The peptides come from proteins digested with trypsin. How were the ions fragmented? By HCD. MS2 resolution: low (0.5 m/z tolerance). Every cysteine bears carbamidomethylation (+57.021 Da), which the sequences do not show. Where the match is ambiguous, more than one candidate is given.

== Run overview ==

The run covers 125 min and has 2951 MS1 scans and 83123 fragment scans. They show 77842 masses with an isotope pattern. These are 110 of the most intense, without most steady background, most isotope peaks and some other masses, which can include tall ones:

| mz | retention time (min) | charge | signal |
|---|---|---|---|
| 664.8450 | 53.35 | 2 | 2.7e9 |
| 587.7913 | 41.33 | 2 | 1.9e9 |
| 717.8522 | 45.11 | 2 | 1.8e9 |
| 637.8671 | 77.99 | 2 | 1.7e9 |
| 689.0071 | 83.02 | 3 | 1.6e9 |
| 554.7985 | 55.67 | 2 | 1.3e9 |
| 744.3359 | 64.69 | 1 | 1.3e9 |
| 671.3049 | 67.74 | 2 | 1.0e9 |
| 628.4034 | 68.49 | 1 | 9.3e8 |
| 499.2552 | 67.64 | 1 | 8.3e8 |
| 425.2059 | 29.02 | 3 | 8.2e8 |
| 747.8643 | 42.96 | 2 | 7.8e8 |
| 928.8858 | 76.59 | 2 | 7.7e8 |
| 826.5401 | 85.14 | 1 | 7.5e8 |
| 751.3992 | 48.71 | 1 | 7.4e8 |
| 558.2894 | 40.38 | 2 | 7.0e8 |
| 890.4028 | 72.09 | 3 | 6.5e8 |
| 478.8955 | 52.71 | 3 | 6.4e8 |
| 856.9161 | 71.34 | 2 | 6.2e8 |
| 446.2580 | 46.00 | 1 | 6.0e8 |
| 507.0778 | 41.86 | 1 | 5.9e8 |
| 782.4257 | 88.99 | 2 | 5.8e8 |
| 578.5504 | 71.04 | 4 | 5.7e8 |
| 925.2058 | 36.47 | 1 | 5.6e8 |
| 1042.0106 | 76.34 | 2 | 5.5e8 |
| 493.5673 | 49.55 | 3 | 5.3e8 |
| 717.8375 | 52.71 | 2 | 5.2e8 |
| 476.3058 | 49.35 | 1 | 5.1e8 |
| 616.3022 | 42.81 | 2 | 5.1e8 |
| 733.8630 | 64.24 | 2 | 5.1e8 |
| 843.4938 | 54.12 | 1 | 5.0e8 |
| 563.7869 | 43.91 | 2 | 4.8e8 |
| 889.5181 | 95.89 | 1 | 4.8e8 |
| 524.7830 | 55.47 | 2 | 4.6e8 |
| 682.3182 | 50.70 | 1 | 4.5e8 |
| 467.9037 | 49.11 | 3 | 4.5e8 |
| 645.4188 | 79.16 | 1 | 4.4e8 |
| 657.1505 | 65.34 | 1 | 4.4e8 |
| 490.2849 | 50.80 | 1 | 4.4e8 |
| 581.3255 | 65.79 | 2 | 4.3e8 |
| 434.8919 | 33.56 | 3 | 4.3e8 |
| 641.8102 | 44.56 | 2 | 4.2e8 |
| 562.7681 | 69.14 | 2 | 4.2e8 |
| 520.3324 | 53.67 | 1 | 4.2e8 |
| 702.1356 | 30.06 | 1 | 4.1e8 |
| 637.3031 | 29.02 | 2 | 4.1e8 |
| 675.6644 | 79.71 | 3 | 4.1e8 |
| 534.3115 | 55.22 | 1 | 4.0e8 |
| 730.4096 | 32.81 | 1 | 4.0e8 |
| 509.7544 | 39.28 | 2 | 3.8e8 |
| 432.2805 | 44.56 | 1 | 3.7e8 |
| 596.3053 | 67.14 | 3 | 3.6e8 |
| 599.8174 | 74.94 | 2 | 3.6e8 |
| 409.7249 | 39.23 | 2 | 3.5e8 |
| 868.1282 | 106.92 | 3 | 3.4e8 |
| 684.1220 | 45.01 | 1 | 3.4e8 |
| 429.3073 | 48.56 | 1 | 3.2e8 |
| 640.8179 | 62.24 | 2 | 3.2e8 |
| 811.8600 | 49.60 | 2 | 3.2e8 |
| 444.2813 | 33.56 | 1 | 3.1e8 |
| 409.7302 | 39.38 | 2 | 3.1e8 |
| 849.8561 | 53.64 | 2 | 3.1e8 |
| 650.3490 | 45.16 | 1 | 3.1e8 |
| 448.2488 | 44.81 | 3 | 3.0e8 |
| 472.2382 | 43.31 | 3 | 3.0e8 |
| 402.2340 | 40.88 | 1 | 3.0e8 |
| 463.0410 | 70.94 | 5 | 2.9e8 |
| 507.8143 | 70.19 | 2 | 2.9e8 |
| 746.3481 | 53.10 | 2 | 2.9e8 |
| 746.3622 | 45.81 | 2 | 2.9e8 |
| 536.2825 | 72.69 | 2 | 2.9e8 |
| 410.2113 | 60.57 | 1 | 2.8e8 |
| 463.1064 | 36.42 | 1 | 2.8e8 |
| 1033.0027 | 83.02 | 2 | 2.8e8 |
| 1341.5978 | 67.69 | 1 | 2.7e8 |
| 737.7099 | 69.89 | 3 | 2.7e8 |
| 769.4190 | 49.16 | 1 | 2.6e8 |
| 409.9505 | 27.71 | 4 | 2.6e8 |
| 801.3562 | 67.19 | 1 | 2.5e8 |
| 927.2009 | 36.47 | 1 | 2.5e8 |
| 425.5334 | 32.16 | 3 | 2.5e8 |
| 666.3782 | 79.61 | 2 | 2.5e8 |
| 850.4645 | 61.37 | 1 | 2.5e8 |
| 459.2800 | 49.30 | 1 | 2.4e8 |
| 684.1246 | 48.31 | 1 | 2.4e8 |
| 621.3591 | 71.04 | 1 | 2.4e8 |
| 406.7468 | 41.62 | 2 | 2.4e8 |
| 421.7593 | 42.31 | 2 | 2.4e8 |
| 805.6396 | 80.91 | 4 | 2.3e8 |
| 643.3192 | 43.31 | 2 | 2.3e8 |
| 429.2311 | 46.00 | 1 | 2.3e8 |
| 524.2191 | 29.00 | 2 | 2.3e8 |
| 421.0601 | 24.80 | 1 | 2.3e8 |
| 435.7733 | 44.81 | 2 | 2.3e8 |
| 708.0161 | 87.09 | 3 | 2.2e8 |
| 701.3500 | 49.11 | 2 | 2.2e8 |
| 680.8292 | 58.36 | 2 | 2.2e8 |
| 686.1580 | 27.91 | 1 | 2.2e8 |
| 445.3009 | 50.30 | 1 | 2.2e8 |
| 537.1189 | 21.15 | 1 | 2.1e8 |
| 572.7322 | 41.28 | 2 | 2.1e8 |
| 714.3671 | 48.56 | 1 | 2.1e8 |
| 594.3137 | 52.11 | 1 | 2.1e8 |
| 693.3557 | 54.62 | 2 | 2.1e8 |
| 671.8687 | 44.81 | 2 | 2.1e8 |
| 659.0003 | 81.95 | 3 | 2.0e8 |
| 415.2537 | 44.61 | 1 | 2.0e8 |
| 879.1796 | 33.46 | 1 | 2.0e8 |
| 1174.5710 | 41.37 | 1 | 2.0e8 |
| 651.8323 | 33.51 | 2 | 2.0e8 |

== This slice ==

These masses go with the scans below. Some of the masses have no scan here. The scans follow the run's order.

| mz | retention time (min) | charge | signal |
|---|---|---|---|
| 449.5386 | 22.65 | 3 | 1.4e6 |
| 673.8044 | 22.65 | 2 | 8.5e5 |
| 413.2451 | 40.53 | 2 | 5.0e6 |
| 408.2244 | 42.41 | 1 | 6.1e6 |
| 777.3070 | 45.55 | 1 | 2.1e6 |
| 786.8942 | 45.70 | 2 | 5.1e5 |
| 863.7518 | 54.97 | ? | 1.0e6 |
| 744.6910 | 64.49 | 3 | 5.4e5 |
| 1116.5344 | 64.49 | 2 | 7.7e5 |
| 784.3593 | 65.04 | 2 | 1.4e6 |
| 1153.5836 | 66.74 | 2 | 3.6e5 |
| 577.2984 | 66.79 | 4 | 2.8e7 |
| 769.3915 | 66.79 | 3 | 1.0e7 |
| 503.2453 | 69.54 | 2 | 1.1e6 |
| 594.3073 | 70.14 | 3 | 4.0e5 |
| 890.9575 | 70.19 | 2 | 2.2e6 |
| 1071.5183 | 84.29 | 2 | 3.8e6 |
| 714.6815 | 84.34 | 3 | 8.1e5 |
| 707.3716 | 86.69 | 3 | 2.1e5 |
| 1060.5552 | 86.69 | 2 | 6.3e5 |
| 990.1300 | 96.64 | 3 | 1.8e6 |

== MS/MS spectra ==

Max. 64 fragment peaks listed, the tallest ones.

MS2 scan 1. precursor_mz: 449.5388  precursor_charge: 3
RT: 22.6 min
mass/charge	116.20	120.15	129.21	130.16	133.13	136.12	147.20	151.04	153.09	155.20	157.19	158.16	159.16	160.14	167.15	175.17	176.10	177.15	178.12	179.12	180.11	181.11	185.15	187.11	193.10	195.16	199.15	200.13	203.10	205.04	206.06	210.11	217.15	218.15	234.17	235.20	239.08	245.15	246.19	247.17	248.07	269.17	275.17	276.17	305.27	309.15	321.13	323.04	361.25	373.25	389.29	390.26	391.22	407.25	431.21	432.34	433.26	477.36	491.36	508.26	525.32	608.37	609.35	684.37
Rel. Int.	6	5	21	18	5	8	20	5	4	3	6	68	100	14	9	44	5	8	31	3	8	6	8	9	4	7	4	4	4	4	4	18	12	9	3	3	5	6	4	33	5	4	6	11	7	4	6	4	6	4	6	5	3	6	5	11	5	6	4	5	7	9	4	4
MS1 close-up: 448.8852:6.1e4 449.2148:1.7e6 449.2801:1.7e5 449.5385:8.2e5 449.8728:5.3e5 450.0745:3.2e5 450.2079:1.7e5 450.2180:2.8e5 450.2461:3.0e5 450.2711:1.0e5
Suggested sequence: SVDENGHMSATAK
ID confidence: 0.99
Fragment annotation: {"159.16": "a2", "129.21": "y1-H2O", "147.20": "y1", "608.37": "y6", "187.11": "b2", "477.36": "y5", "431.21": "b4", "609.35": "y6 isotope"}

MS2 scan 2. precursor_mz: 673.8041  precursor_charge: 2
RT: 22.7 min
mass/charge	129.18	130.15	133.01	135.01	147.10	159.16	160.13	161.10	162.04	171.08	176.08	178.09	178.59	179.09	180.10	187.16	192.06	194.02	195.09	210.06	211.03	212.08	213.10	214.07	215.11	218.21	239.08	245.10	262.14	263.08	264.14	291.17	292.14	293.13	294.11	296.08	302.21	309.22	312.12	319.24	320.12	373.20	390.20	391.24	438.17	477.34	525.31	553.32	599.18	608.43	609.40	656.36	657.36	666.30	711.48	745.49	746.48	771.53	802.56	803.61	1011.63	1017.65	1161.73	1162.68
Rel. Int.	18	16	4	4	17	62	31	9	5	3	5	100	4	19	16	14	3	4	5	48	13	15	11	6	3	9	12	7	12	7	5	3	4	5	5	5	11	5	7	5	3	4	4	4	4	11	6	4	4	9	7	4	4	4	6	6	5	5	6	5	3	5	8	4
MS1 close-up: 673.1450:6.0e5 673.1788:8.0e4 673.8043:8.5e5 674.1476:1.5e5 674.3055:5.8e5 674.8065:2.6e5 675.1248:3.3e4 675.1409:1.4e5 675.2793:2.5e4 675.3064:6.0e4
The same neutral mass as scan 1, in a different charge state and at about the same time. Recurring here: that scan's b2, y1, y5 and y6.
Suggested sequence: SVDENGHMSATAK
ID confidence: 0.99
Fragment annotation: {"159.16": "a2", "129.18": "y1-H2O", "147.10": "y1", "187.16": "b2", "302.21": "b3", "477.34": "y5", "218.21": "y2", "608.43": "y6", "802.56": "y8", "745.49": "y7", "319.24": "y3", "390.20": "y4"}

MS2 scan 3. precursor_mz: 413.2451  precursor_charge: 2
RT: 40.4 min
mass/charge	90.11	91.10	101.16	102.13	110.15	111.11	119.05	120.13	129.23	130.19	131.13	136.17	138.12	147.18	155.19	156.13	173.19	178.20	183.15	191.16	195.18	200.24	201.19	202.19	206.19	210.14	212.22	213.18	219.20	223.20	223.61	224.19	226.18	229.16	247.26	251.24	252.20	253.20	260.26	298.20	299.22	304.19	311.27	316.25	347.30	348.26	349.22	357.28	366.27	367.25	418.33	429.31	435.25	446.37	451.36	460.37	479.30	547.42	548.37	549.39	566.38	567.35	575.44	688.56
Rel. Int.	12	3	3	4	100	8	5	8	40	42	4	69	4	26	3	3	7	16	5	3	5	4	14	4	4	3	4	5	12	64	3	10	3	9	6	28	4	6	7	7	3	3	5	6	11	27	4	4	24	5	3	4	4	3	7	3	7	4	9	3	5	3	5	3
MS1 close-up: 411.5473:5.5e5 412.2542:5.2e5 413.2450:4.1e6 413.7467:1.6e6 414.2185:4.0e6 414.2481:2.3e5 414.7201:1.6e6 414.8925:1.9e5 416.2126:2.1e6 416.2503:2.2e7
Suggested sequence: HIDISLK
ID confidence: 0.99
Fragment annotation: {"223.20": "a2", "130.19": "y1-NH3", "129.23": "y1-H2O", "251.24": "b2", "348.26": "b3-H2O", "147.18": "y1", "366.27": "b3", "347.30": "y3", "548.37": "b5-H2O", "260.26": "y2", "451.36": "a4", "479.30": "b4", "367.25": "b3 isotope", "575.44": "y5", "566.38": "b5", "460.37": "y4", "549.39": "b5-H2O isotope", "688.56": "y6", "567.35": "b5 isotope"}

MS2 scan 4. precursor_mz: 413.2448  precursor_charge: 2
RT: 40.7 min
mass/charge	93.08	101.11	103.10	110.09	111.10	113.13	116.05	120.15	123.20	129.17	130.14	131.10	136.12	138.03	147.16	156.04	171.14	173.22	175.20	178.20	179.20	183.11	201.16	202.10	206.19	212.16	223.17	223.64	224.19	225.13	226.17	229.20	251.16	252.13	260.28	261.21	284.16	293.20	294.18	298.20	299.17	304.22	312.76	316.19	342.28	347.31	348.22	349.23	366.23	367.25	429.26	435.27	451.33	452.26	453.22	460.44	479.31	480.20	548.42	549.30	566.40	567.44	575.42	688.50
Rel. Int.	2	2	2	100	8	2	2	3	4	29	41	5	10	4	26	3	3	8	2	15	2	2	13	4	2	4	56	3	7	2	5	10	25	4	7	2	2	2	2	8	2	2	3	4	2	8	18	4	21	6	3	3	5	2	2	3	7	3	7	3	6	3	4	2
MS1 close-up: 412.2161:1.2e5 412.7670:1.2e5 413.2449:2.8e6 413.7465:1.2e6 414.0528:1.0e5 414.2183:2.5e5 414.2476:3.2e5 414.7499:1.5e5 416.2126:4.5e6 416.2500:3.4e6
The same precursor as scan 3 and at about the same time. Recurring here: scan 3's b4, b5, y1, y2, y3, y4, y5 and y6.
Suggested sequence: HIDISLK
ID confidence: 0.99
Fragment annotation: {"223.17": "a2", "130.14": "y1-NH3", "129.17": "y1-H2O", "147.16": "y1", "251.16": "b2", "366.23": "b3", "348.22": "b3-H2O", "347.31": "y3", "479.31": "b4", "260.28": "y2", "548.42": "b5-H2O", "566.40": "b5", "367.25": "b3 isotope", "451.33": "a4", "575.42": "y5", "480.20": "b4 isotope", "460.44": "y4", "549.30": "b5-H2O isotope", "567.44": "b5 isotope", "688.50": "y6"}

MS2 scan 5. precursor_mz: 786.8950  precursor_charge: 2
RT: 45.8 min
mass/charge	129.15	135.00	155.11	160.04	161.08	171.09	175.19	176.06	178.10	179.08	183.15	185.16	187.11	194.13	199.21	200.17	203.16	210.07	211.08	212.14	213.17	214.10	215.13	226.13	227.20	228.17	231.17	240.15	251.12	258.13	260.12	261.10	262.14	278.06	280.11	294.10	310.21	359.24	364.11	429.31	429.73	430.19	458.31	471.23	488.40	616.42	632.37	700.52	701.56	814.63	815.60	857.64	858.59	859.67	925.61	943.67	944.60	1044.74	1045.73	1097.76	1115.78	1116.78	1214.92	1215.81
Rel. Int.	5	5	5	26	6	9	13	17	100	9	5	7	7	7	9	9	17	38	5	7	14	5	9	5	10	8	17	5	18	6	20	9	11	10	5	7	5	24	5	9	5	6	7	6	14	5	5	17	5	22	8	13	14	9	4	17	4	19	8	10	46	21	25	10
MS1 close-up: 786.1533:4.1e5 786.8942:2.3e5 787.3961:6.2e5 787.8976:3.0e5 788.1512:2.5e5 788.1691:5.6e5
Suggested sequence: TEQVATENPDLISR
ID confidence: 0.99
Fragment annotation: {"1115.78": "y10", "1214.92": "y11", "359.24": "b3", "814.63": "y7", "1116.78": "y10 isotope", "1044.74": "y9", "943.67": "y8", "203.16": "a2", "700.52": "y6", "231.17": "b2", "488.40": "y4", "213.17": "b2-H2O", "175.19": "y1", "262.14": "y2", "1215.81": "y11 isotope", "1097.76": "y10-H2O", "1045.73": "y9 isotope", "815.60": "y7 isotope", "458.31": "b4", "701.56": "y6 isotope", "944.60": "y8 isotope", "925.61": "y8-H2O"}

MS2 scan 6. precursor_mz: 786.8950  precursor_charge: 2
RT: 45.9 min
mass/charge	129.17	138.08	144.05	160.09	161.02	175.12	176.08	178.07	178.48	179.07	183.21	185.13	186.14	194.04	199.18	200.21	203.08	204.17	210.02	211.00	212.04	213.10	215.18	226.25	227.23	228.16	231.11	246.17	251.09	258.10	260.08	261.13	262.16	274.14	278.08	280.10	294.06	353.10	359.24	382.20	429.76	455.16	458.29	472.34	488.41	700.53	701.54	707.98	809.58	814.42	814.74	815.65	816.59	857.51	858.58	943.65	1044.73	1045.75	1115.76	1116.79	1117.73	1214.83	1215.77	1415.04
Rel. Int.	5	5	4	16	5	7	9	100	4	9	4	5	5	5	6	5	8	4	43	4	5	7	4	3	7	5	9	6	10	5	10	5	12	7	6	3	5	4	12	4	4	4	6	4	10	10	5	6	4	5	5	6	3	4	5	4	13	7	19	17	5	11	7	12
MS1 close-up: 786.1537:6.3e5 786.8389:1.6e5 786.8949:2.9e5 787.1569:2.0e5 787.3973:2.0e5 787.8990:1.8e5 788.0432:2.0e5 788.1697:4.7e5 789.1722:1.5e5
The same precursor as scan 5 and at about the same time. Recurring here: scan 5's y2, y4, y6, y7, y8, y9, y10 and y11.
Suggested sequence: TEQVATENPDLISR
ID confidence: 0.99
Fragment annotation: {"1115.76": "y10", "1044.73": "y9", "262.16": "y2", "359.24": "b3", "1214.83": "y11", "700.53": "y6", "488.41": "y4", "231.11": "b2", "203.08": "a2", "1045.75": "y9 isotope", "1215.77": "y11 isotope", "175.12": "y1", "213.10": "b2-H2O", "458.29": "b4", "814.42": "y7", "701.54": "y6 isotope", "943.65": "y8", "472.34": "y8 2+"}

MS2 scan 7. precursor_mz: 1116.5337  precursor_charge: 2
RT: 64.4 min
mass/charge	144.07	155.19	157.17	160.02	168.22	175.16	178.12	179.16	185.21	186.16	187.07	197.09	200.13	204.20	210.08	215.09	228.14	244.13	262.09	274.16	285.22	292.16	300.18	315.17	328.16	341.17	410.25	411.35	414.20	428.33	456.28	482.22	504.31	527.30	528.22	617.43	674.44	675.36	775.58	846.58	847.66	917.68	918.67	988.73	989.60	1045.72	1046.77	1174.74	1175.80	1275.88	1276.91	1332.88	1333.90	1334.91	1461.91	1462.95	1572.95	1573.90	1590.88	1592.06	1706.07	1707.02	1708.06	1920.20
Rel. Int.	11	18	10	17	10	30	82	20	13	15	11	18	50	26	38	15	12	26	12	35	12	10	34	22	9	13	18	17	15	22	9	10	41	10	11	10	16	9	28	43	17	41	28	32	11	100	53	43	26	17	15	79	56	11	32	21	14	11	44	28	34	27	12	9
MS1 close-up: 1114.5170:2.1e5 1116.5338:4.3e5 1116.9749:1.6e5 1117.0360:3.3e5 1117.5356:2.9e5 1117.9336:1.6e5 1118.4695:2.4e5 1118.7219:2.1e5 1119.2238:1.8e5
Suggested sequence: GAALDVDEEGTEGAAATGISIER
ID confidence: 0.99
Fragment annotation: {"1045.72": "y11", "1332.88": "y14", "1333.90": "y14 isotope", "1046.77": "y11 isotope", "200.13": "b3", "1590.88": "y16", "1174.74": "y12", "846.58": "y8", "917.68": "y9", "504.31": "y4", "1706.07": "y17", "988.73": "y10", "1461.91": "y15", "175.16": "y1", "1592.06": "y16 isotope", "918.67": "y9 isotope", "775.58": "y7", "1707.02": "y17 isotope", "1175.80": "y12 isotope", "428.33": "b5", "1462.95": "y15 isotope", "410.25": "b5-H2O", "1275.88": "y13", "847.66": "y8 isotope", "674.44": "y6", "1276.91": "y13 isotope", "1572.95": "y16-H2O", "989.60": "y10 isotope", "527.30": "b6", "617.43": "y5", "157.17": "y1-H2O", "675.36": "y6 isotope", "1920.20": "y19"}

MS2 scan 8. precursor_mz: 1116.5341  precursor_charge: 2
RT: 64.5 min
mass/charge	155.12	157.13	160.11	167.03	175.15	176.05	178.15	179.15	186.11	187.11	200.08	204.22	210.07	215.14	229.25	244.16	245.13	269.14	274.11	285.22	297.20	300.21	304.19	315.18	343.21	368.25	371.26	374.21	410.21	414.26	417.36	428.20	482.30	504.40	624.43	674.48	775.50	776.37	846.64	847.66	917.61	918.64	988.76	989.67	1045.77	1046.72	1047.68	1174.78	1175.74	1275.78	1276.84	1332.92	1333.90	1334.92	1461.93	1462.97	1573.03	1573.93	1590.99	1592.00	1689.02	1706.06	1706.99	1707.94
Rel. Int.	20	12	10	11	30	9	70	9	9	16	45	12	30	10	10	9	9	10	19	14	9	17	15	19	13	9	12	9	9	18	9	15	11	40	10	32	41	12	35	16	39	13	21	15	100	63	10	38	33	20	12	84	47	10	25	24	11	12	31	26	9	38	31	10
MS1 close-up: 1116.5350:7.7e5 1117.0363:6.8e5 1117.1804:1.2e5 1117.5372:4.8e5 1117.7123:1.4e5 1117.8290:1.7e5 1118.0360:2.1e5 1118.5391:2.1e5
Same precursor as scan 7 and at about the same time. Recurring here: scan 7's y10, y11, y12, y13, y14, y15, y16 and y17.
Suggested sequence: GAALDVDEEGTEGAAATGISIER
ID confidence: 0.98
Fragment annotation: {"1045.77": "y11", "1332.92": "y14", "1046.72": "y11 isotope", "1333.90": "y14 isotope", "200.08": "b3", "775.50": "y7", "504.40": "y4", "917.61": "y9", "1174.78": "y12", "1706.06": "y17", "846.64": "y8", "1175.74": "y12 isotope", "674.48": "y6", "1590.99": "y16", "1706.99": "y17 isotope", "175.15": "y1", "1592.00": "y16 isotope", "1461.93": "y15", "1462.97": "y15 isotope", "988.76": "y10", "1275.78": "y13", "847.66": "y8 isotope", "989.67": "y10 isotope", "304.19": "y2", "428.20": "b5", "285.22": "a4", "918.64": "y9 isotope", "776.37": "y7 isotope", "1276.84": "y13 isotope", "157.13": "y1-H2O", "624.43": "b7-H2O", "410.21": "b5-H2O", "417.36": "y3"}

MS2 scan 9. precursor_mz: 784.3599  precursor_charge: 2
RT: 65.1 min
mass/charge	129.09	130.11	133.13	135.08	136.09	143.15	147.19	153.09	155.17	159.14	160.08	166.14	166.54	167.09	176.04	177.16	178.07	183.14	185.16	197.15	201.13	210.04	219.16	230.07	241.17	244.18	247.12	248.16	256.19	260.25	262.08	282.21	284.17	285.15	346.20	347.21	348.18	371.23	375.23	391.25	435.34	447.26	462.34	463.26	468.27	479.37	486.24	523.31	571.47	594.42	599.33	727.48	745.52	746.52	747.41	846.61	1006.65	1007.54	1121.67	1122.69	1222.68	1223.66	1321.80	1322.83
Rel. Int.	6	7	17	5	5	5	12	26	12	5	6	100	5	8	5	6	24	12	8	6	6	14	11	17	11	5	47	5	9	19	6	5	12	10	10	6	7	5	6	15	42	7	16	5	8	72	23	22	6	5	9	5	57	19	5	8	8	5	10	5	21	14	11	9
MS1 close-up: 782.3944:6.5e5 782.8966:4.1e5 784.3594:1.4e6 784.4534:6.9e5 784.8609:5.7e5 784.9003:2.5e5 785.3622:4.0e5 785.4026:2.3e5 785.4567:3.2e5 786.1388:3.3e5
Suggested sequence: VM[+15.9949]VTDCTPWSDIK
ID confidence: 0.99
Fragment annotation: {"745.52": "y6", "247.12": "b2", "1222.68": "y10", "260.25": "y2", "746.52": "y6 isotope", "462.34": "y4", "1223.66": "y10 isotope", "147.19": "y1", "1321.80": "y11", "219.16": "a2", "1121.67": "y9", "346.20": "b3", "1322.83": "y11 isotope", "1006.65": "y8", "846.61": "y7", "130.11": "y1-NH3", "447.26": "b4", "129.09": "y1-H2O", "375.23": "y3", "159.14": "imm W", "463.26": "y4 isotope", "1122.69": "y9 isotope", "727.48": "y6-H2O", "1007.54": "y8 isotope"}

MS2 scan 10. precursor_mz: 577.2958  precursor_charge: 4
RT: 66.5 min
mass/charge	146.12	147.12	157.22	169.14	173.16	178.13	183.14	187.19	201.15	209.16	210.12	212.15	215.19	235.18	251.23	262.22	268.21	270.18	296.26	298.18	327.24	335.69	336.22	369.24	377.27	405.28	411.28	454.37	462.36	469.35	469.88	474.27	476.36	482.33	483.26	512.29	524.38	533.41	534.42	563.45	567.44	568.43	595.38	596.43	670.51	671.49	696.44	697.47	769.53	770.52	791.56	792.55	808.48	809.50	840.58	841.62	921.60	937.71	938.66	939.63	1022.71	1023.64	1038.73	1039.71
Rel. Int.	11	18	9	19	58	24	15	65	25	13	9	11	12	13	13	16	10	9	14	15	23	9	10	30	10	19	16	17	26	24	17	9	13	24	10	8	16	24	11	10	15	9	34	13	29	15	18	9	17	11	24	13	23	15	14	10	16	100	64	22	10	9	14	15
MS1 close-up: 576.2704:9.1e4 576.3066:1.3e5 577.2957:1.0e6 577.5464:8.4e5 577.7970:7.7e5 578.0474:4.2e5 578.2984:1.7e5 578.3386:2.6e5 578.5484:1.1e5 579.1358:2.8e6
Suggested sequence: VTLACHLPNDFTPAVHASLDK
ID confidence: 0.99
Fragment annotation: {"937.71": "y9", "938.66": "y9 isotope", "173.16": "a2", "670.51": "y6", "462.36": "y4", "201.15": "b2", "533.41": "y5", "147.12": "y1", "769.53": "y7 or b14 2+", "262.22": "y2", "183.14": "b2-H2O", "671.49": "y6 isotope", "1038.73": "y10", "296.26": "b3-H2O", "840.58": "y8"}

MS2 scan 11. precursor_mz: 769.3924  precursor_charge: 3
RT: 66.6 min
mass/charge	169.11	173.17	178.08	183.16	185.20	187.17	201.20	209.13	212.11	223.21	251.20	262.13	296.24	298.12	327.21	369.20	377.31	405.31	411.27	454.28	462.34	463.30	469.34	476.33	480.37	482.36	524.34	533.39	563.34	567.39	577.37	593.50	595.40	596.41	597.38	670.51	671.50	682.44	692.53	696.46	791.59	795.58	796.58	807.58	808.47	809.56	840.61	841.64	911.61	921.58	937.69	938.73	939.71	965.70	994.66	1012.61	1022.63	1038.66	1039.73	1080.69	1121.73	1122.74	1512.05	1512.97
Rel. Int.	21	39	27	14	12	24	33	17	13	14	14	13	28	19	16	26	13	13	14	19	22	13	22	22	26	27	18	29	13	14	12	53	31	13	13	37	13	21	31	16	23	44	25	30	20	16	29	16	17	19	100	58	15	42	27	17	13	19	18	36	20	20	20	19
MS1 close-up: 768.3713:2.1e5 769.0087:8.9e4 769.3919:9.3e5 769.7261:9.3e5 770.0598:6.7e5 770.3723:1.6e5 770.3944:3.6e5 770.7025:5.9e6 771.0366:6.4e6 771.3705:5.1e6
The same neutral mass as scan 10, at another charge and at about the same time. The peaks in common include that scan's b2, y2, y4, y5, y6, y8, y9 and y10.
Suggested sequence: VTLACHLPNDFTPAVHASLDK
ID confidence: 0.99
Fragment annotation: {"937.69": "y9", "938.73": "y9 isotope", "593.50": "y11 2+", "795.58": "b7", "173.17": "a2", "670.51": "y6", "1080.69": "b20 2+", "201.20": "b2", "533.39": "y5", "840.61": "y8", "296.24": "b3-H2O", "796.58": "b7 isotope", "462.34": "y4", "682.44": "b6", "1121.73": "b10", "1038.66": "y10", "841.64": "y8 isotope", "183.16": "b2-H2O", "671.50": "y6 isotope", "262.13": "y2"}

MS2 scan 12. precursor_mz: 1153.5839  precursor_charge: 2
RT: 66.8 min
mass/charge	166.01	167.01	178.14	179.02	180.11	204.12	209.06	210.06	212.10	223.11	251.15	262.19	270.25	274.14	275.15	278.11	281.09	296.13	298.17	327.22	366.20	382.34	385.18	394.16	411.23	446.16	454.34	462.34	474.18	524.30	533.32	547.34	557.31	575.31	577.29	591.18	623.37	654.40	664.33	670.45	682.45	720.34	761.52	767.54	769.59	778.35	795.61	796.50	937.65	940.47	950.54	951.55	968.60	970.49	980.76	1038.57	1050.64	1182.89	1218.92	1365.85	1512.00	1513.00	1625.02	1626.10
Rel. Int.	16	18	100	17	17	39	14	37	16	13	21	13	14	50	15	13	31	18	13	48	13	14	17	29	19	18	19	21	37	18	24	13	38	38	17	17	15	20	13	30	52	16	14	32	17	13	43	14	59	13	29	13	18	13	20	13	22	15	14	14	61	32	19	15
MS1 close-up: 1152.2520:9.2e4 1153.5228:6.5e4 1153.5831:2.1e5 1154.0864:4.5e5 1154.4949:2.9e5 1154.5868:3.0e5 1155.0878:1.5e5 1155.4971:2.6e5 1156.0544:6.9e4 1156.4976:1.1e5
The same neutral mass as scan 10, in a different charge state and at about the same time. The peaks in common include scan 10's y2, y4, y5, y6, y9 and y10.
Suggested sequence: VTLACHLPNDFTPAVHASLDK
ID confidence: 0.99
Fragment annotation: {"1512.00": "y14", "937.65": "y9", "682.45": "b6", "795.61": "b7", "1513.00": "y14 isotope", "767.54": "a7", "670.45": "y6", "533.32": "y5", "462.34": "y4", "654.40": "a6", "1625.02": "y15", "769.59": "y7", "1626.10": "y15 isotope", "796.50": "b7 isotope", "1038.57": "y10", "664.33": "b6-H2O", "262.19": "y2"}

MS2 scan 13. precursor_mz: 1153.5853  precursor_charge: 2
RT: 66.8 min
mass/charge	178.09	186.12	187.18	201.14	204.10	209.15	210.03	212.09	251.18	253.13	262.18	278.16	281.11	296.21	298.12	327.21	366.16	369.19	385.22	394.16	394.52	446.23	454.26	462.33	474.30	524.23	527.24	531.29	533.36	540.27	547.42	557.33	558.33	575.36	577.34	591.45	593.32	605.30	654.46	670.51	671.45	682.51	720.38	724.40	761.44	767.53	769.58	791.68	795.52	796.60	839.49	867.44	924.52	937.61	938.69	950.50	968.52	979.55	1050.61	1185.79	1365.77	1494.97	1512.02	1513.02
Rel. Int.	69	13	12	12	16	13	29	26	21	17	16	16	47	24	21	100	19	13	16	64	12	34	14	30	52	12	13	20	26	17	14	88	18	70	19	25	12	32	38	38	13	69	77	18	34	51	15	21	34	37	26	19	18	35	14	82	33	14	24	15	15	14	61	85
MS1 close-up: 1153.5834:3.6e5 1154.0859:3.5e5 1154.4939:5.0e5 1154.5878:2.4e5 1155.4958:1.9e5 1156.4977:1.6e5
Same neutral mass as scan 11, in a different charge state and at about the same time. Shared peaks include scan 11's b2, b6, b7, y2, y4, y5, y6 and y9.
Suggested sequence: VTLACHLPNDFTPAVHASLDK
ID confidence: 0.99
Fragment annotation: {"682.51": "b6", "1512.02": "y14", "767.53": "a7", "670.51": "y6", "654.46": "a6", "937.61": "y9", "795.52": "b7", "462.33": "y4", "533.36": "y5", "296.21": "b3-H2O", "262.18": "y2", "385.22": "b4", "1185.79": "y11", "769.58": "y7", "938.69": "y9 isotope", "671.45": "y6 isotope", "527.24": "b5-H2O", "201.14": "b2"}

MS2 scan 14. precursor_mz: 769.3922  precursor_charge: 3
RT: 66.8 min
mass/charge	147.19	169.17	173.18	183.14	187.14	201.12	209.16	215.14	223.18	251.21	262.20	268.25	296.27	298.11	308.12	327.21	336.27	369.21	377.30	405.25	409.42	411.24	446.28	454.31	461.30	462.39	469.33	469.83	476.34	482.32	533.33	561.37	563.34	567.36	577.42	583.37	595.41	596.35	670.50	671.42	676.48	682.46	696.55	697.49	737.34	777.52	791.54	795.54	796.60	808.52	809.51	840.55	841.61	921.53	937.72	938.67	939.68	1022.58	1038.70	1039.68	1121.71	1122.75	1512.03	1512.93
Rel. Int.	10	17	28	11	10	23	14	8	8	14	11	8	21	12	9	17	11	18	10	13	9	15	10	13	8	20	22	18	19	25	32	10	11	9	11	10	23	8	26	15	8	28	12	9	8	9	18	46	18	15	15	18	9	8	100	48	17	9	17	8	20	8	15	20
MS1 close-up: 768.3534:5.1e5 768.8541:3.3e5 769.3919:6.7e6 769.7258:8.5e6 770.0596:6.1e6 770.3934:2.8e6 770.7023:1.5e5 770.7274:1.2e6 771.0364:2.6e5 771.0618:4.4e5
Same precursor as scan 11 and at about the same time. Recurring here: that scan's b10, y2, y4, y5, y6, y8, y9 and y10.
Suggested sequence: VTLACHLPNDFTPAVHASLDK
ID confidence: 0.99
Fragment annotation: {"937.72": "y9", "938.67": "y9 isotope", "795.54": "b7", "533.33": "y5", "173.18": "a2", "682.46": "b6", "670.50": "y6", "201.12": "b2", "296.27": "b3-H2O", "1121.71": "b10", "462.39": "y4", "796.60": "b7 isotope", "840.55": "y8", "1038.70": "y10", "671.42": "y6 isotope", "183.14": "b2-H2O", "262.20": "y2", "147.19": "y1", "561.37": "b10 2+", "777.52": "b7-H2O", "841.61": "y8 isotope", "1122.75": "b10 isotope", "1039.68": "y10 isotope"}

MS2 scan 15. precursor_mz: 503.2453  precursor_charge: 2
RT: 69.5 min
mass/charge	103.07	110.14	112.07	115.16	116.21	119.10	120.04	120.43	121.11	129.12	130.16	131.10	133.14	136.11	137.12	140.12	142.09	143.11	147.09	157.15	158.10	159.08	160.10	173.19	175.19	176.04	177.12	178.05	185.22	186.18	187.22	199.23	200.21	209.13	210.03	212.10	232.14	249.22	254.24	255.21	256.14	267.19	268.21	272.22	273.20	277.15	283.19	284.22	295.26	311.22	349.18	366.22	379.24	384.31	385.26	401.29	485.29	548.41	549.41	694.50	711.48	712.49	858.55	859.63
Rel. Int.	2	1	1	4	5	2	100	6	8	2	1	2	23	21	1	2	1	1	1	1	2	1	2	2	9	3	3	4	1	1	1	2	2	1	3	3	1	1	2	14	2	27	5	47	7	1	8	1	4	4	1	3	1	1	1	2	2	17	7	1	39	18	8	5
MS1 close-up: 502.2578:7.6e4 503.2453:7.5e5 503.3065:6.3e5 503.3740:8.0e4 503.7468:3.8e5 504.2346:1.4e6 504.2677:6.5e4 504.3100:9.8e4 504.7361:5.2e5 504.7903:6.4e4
Suggested sequence: FFYFEPR
ID confidence: 0.99
Fragment annotation: {"272.22": "y2", "711.48": "y5", "267.19": "a2", "136.11": "imm Y", "712.49": "y5 isotope", "548.41": "y4", "255.21": "y2-NH3", "175.19": "y1", "858.55": "y6", "549.41": "y4 isotope", "859.63": "y6 isotope", "295.26": "b2", "158.10": "y1-NH3", "401.29": "y3"}

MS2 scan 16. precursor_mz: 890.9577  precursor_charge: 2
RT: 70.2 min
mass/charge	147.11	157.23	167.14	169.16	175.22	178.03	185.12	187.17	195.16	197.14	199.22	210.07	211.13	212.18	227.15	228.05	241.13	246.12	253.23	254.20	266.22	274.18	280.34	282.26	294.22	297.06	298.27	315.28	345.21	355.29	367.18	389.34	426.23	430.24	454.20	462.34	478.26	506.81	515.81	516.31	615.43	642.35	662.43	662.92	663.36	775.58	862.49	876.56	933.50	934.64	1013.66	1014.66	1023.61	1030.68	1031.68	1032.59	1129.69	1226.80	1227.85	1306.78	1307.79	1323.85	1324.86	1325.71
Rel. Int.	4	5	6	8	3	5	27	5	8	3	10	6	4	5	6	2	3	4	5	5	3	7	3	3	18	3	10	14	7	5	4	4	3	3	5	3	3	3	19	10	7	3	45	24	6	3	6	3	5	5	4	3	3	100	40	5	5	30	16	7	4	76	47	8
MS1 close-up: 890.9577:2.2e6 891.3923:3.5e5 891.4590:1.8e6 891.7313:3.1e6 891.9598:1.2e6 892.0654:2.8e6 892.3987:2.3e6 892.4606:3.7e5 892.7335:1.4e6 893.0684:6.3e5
Suggested sequence: LALCPPVPASCPELTR
ID confidence: 0.99
Fragment annotation: {"1030.68": "y9", "1323.85": "y12", "1324.86": "y12 isotope", "662.43": "y12 2+", "1031.68": "y9 isotope", "1226.80": "y11", "185.12": "b2", "515.81": "y9 2+", "1227.85": "y11 isotope", "298.27": "b3", "1306.78": "y12-NH3", "615.43": "y5", "167.14": "b2-H2O", "862.49": "y7", "1129.69": "y10", "933.50": "y8", "389.34": "y3", "1013.66": "y9-NH3", "1307.79": "y12-NH3 isotope", "175.22": "y1", "775.58": "y6", "280.34": "b3-H2O", "430.24": "a4", "1014.66": "y9-NH3 isotope"}

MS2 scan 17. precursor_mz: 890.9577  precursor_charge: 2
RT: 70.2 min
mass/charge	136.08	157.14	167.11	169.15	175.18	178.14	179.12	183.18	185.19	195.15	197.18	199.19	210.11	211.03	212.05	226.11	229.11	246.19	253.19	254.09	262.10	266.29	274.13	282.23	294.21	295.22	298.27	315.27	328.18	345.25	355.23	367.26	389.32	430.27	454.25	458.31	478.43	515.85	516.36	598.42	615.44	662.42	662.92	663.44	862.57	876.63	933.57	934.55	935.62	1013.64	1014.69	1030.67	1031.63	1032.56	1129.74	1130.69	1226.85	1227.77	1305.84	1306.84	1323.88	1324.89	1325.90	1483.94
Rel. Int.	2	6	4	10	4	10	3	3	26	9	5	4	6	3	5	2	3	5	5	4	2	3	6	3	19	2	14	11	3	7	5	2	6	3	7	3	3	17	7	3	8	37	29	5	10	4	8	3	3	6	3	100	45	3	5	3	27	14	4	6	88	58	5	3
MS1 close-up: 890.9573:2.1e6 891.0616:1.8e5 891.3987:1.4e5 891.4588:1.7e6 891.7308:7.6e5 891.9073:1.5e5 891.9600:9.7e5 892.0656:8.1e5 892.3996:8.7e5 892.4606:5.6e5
Same precursor as scan 16 and at about the same time. Shared peaks include scan 16's y7, y8, y9, y9 2+, y10, y11, y12 and y12 2+.
Suggested sequence: LALCPPVPASCPELTR
ID confidence: 0.99
Fragment annotation: {"1030.67": "y9", "1323.88": "y12", "1324.89": "y12 isotope", "1031.63": "y9 isotope", "662.42": "y12 2+", "1226.85": "y11", "185.19": "b2", "515.85": "y9 2+", "298.27": "b3", "1227.77": "y11 isotope", "862.57": "y7", "615.44": "y5", "933.57": "y8", "1013.64": "y9-NH3", "1306.84": "y12-NH3", "389.32": "y3", "1129.74": "y10", "167.11": "b2-H2O", "175.18": "y1", "1305.84": "y12-H2O", "458.31": "b4", "1130.69": "y10 isotope", "1483.94": "y13", "430.27": "a4", "1014.69": "y9-NH3 isotope", "934.55": "y8 isotope", "598.42": "y5-NH3"}

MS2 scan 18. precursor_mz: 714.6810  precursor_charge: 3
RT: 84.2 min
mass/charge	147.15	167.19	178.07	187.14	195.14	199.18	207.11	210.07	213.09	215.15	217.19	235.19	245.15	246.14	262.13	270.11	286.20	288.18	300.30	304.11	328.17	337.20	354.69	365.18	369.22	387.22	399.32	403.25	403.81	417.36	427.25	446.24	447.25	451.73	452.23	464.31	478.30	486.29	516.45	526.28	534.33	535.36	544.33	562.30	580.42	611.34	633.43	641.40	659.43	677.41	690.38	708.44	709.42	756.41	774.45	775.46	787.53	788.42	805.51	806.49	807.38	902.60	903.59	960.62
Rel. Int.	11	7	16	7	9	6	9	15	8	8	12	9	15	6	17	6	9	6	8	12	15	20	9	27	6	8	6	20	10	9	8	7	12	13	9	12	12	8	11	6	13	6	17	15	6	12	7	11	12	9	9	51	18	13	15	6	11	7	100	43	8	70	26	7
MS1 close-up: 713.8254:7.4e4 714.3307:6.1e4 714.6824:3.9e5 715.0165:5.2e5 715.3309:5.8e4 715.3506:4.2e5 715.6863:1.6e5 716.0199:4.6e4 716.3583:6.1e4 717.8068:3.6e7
Suggested sequence: FSSLVVDETYVPPPFSDDK
ID confidence: 0.99
Fragment annotation: {"805.51": "y7", "902.60": "y8", "708.44": "y6", "806.49": "y7 isotope", "903.59": "y8 isotope", "403.25": "y7 2+", "709.42": "y6 isotope", "262.13": "y2", "534.33": "b5", "217.19": "b2-H2O", "447.25": "y4-NH3", "464.31": "y4", "611.34": "y5", "147.15": "y1", "516.45": "b5-H2O", "207.11": "a2", "417.36": "b4-H2O", "235.19": "b2", "690.38": "y6-H2O", "446.24": "y4-H2O", "960.62": "b9-H2O"}

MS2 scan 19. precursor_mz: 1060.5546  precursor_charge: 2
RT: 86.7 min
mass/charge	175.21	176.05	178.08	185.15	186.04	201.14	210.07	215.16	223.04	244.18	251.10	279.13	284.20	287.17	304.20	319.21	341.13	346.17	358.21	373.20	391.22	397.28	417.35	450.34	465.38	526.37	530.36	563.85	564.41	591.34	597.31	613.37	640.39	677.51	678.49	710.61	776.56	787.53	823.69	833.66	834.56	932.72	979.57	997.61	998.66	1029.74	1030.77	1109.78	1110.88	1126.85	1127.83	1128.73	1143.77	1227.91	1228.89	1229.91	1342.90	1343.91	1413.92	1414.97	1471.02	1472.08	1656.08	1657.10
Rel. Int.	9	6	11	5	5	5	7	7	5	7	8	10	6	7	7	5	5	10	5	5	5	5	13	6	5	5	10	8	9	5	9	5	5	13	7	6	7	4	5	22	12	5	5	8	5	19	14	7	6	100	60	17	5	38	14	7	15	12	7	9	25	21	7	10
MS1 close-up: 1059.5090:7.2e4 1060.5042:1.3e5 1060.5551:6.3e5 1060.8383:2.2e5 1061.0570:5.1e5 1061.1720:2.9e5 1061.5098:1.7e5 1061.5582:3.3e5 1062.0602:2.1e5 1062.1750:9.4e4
Suggested sequence: YSITGQGADTPPVGVFIIER
ID confidence: 0.99
Fragment annotation: {"1126.85": "y10", "1127.83": "y10 isotope", "1227.91": "y11", "1471.02": "y14", "833.66": "y7", "1472.08": "y14 isotope", "1029.74": "y9", "1342.90": "y12", "1030.77": "y9 isotope", "1228.89": "y11 isotope", "677.51": "y5", "417.35": "y3", "1343.91": "y12 isotope", "834.56": "y7 isotope", "530.36": "y4", "346.17": "b3-H2O", "175.21": "y1", "563.85": "y10 2+", "251.10": "b2", "1109.78": "y10-NH3", "1413.92": "y13", "1656.08": "y16", "287.17": "y2-NH3", "678.49": "y5 isotope", "776.56": "y6", "304.20": "y2", "1110.88": "y10-NH3 isotope", "465.38": "b4", "932.72": "y8"}

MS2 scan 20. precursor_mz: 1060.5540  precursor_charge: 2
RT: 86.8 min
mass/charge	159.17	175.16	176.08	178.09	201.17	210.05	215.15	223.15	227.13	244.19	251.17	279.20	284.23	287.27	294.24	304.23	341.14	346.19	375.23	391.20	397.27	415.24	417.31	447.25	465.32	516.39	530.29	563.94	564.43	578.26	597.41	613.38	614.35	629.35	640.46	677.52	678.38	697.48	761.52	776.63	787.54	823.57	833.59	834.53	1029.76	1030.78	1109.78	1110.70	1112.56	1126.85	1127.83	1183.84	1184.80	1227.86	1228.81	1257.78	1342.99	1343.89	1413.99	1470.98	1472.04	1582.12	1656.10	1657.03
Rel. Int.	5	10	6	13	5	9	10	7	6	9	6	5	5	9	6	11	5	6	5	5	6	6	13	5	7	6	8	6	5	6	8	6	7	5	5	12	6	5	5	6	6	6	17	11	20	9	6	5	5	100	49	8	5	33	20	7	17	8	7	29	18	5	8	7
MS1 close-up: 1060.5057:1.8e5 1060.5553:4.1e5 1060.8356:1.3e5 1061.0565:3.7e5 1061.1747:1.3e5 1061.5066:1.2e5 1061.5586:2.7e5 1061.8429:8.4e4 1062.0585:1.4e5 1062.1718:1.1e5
The same precursor as scan 19 and at about the same time. Recurring here: scan 19's y9, y10, y10 2+, y11, y12, y13, y14 and y16.
Suggested sequence: YSITGQGADTPPVGVFIIER
ID confidence: 0.99
Fragment annotation: {"1126.85": "y10", "1127.83": "y10 isotope", "1227.86": "y11", "1470.98": "y14", "1029.76": "y9", "1228.81": "y11 isotope", "1472.04": "y14 isotope", "1342.99": "y12", "833.59": "y7", "417.31": "y3", "677.52": "y5", "834.53": "y7 isotope", "304.23": "y2", "175.16": "y1", "1030.78": "y9 isotope", "287.27": "y2-NH3", "530.29": "y4", "1656.10": "y16", "1343.89": "y12 isotope", "223.15": "a2", "1657.03": "y16 isotope", "465.32": "b4", "1413.99": "y13", "776.63": "y6", "251.17": "b2", "563.94": "y10 2+", "346.19": "b3-H2O", "1109.78": "y10-NH3", "678.38": "y5 isotope", "447.25": "b4-H2O", "761.52": "b8-NH3", "1110.70": "y10-NH3 isotope"}

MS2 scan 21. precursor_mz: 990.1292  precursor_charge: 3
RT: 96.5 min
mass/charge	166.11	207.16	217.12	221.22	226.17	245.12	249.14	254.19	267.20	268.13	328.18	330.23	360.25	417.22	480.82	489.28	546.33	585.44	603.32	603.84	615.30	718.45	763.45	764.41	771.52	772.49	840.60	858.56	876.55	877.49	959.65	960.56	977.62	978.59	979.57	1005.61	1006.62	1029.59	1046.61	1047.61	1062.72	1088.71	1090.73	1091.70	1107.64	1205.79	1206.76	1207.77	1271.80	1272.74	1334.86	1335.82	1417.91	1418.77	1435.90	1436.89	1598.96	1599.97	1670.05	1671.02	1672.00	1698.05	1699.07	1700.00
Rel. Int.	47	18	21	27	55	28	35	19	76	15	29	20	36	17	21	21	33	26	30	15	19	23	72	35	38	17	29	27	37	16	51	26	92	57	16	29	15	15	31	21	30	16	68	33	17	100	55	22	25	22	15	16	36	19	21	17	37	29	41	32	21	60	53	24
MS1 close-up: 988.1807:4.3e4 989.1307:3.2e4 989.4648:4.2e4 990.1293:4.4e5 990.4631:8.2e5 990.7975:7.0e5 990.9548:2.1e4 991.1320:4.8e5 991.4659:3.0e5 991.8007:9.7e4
Suggested sequence: RPCFSDLTLDETYVPKPFDGESFTF
ID confidence: 0.99
Fragment annotation: {"1205.79": "b10", "977.62": "b8", "267.20": "y2", "763.45": "b6", "1090.73": "b9", "1698.05": "b14", "978.59": "b8 isotope", "1206.76": "b10 isotope", "226.17": "a2", "1699.07": "b14 isotope", "959.65": "b8-H2O", "166.11": "y1", "1598.96": "b13", "876.55": "b7", "764.41": "b6 isotope", "1091.70": "b9 isotope", "1046.61": "y9", "603.32": "b10 2+", "1062.72": "a9", "840.60": "b14-H2O 2+", "1599.97": "b13 isotope", "858.56": "b7-H2O", "960.56": "b8-H2O isotope", "1271.80": "y11", "718.45": "b12 2+", "1272.74": "y11 isotope", "489.28": "b8 2+", "1435.90": "b12", "1047.61": "y9 isotope", "254.19": "b2", "1436.89": "b12 isotope", "877.49": "b7 isotope", "1335.82": "b11 isotope", "1334.86": "b11"}

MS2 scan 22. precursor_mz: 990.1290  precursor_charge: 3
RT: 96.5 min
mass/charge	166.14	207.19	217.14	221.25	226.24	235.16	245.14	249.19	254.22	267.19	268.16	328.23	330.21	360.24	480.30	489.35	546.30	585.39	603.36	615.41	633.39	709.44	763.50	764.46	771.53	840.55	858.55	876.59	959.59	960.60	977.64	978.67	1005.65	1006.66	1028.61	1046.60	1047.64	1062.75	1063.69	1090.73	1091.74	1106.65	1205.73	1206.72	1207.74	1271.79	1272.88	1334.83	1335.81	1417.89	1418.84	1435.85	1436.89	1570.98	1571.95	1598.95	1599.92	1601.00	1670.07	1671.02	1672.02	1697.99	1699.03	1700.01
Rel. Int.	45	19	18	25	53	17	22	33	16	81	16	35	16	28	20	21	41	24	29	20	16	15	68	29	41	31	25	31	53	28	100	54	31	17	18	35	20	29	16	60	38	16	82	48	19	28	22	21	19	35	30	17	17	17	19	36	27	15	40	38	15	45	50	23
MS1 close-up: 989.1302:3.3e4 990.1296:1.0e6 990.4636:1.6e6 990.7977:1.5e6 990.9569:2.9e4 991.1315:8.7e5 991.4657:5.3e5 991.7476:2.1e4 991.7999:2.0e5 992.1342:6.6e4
Same precursor as scan 21 and at about the same time. Recurring here: that scan's b11, b12, b13, b14, y1, y2, y9 and y11.
Suggested sequence: RPCFSDLTLDETYVPKPFDGESFTF
ID confidence: 0.99
Fragment annotation: {"977.64": "b8", "1205.73": "b10", "267.19": "y2", "763.50": "b6", "1090.73": "b9", "978.67": "b8 isotope", "226.24": "a2", "959.59": "b8-H2O", "1699.03": "b14 isotope", "1206.72": "b10 isotope", "166.14": "y1", "1697.99": "b14", "1091.74": "b9 isotope", "1598.95": "b13", "1046.60": "y9", "876.59": "b7", "840.55": "b14-H2O 2+", "1062.75": "a9", "764.46": "b6 isotope", "603.36": "b10 2+", "1271.79": "y11", "1599.92": "b13 isotope", "858.55": "b7-H2O", "1272.88": "y11 isotope", "489.35": "b8 2+", "1334.83": "b11", "1047.64": "y9 isotope", "1335.81": "b11 isotope", "1028.61": "y9-H2O", "1435.85": "b12", "1436.89": "b12 isotope", "254.22": "b2", "709.44": "b12-H2O 2+"}

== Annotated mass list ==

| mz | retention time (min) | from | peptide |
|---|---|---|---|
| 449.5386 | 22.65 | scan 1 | SVDENGHMSATAK |
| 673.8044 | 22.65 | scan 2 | SVDENGHMSATAK |
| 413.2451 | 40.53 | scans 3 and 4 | HIDISLK |
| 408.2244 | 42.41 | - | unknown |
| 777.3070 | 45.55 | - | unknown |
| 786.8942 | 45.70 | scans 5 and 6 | TEQVATENPDLISR |
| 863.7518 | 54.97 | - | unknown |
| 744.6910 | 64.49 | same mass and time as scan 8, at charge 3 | GAALDVDEEGTEGAAATGISIER |
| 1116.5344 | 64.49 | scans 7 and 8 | GAALDVDEEGTEGAAATGISIER |
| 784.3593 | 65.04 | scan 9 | VM[+15.9949]VTDCTPWSDIK |
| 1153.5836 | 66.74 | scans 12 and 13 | VTLACHLPNDFTPAVHASLDK |
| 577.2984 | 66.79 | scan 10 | VTLACHLPNDFTPAVHASLDK |
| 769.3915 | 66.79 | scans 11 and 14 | VTLACHLPNDFTPAVHASLDK |
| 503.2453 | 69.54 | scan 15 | FFYFEPR |
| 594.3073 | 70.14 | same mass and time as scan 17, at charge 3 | LALCPPVPASCPELTR |
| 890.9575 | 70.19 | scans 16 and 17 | LALCPPVPASCPELTR |
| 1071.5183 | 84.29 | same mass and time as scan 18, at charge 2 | FSSLVVDETYVPPPFSDDK |
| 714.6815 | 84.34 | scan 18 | FSSLVVDETYVPPPFSDDK |
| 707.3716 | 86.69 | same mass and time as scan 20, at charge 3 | YSITGQGADTPPVGVFIIER |
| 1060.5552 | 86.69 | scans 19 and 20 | YSITGQGADTPPVGVFIIER |
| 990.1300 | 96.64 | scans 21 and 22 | RPCFSDLTLDETYVPKPFDGESFTF |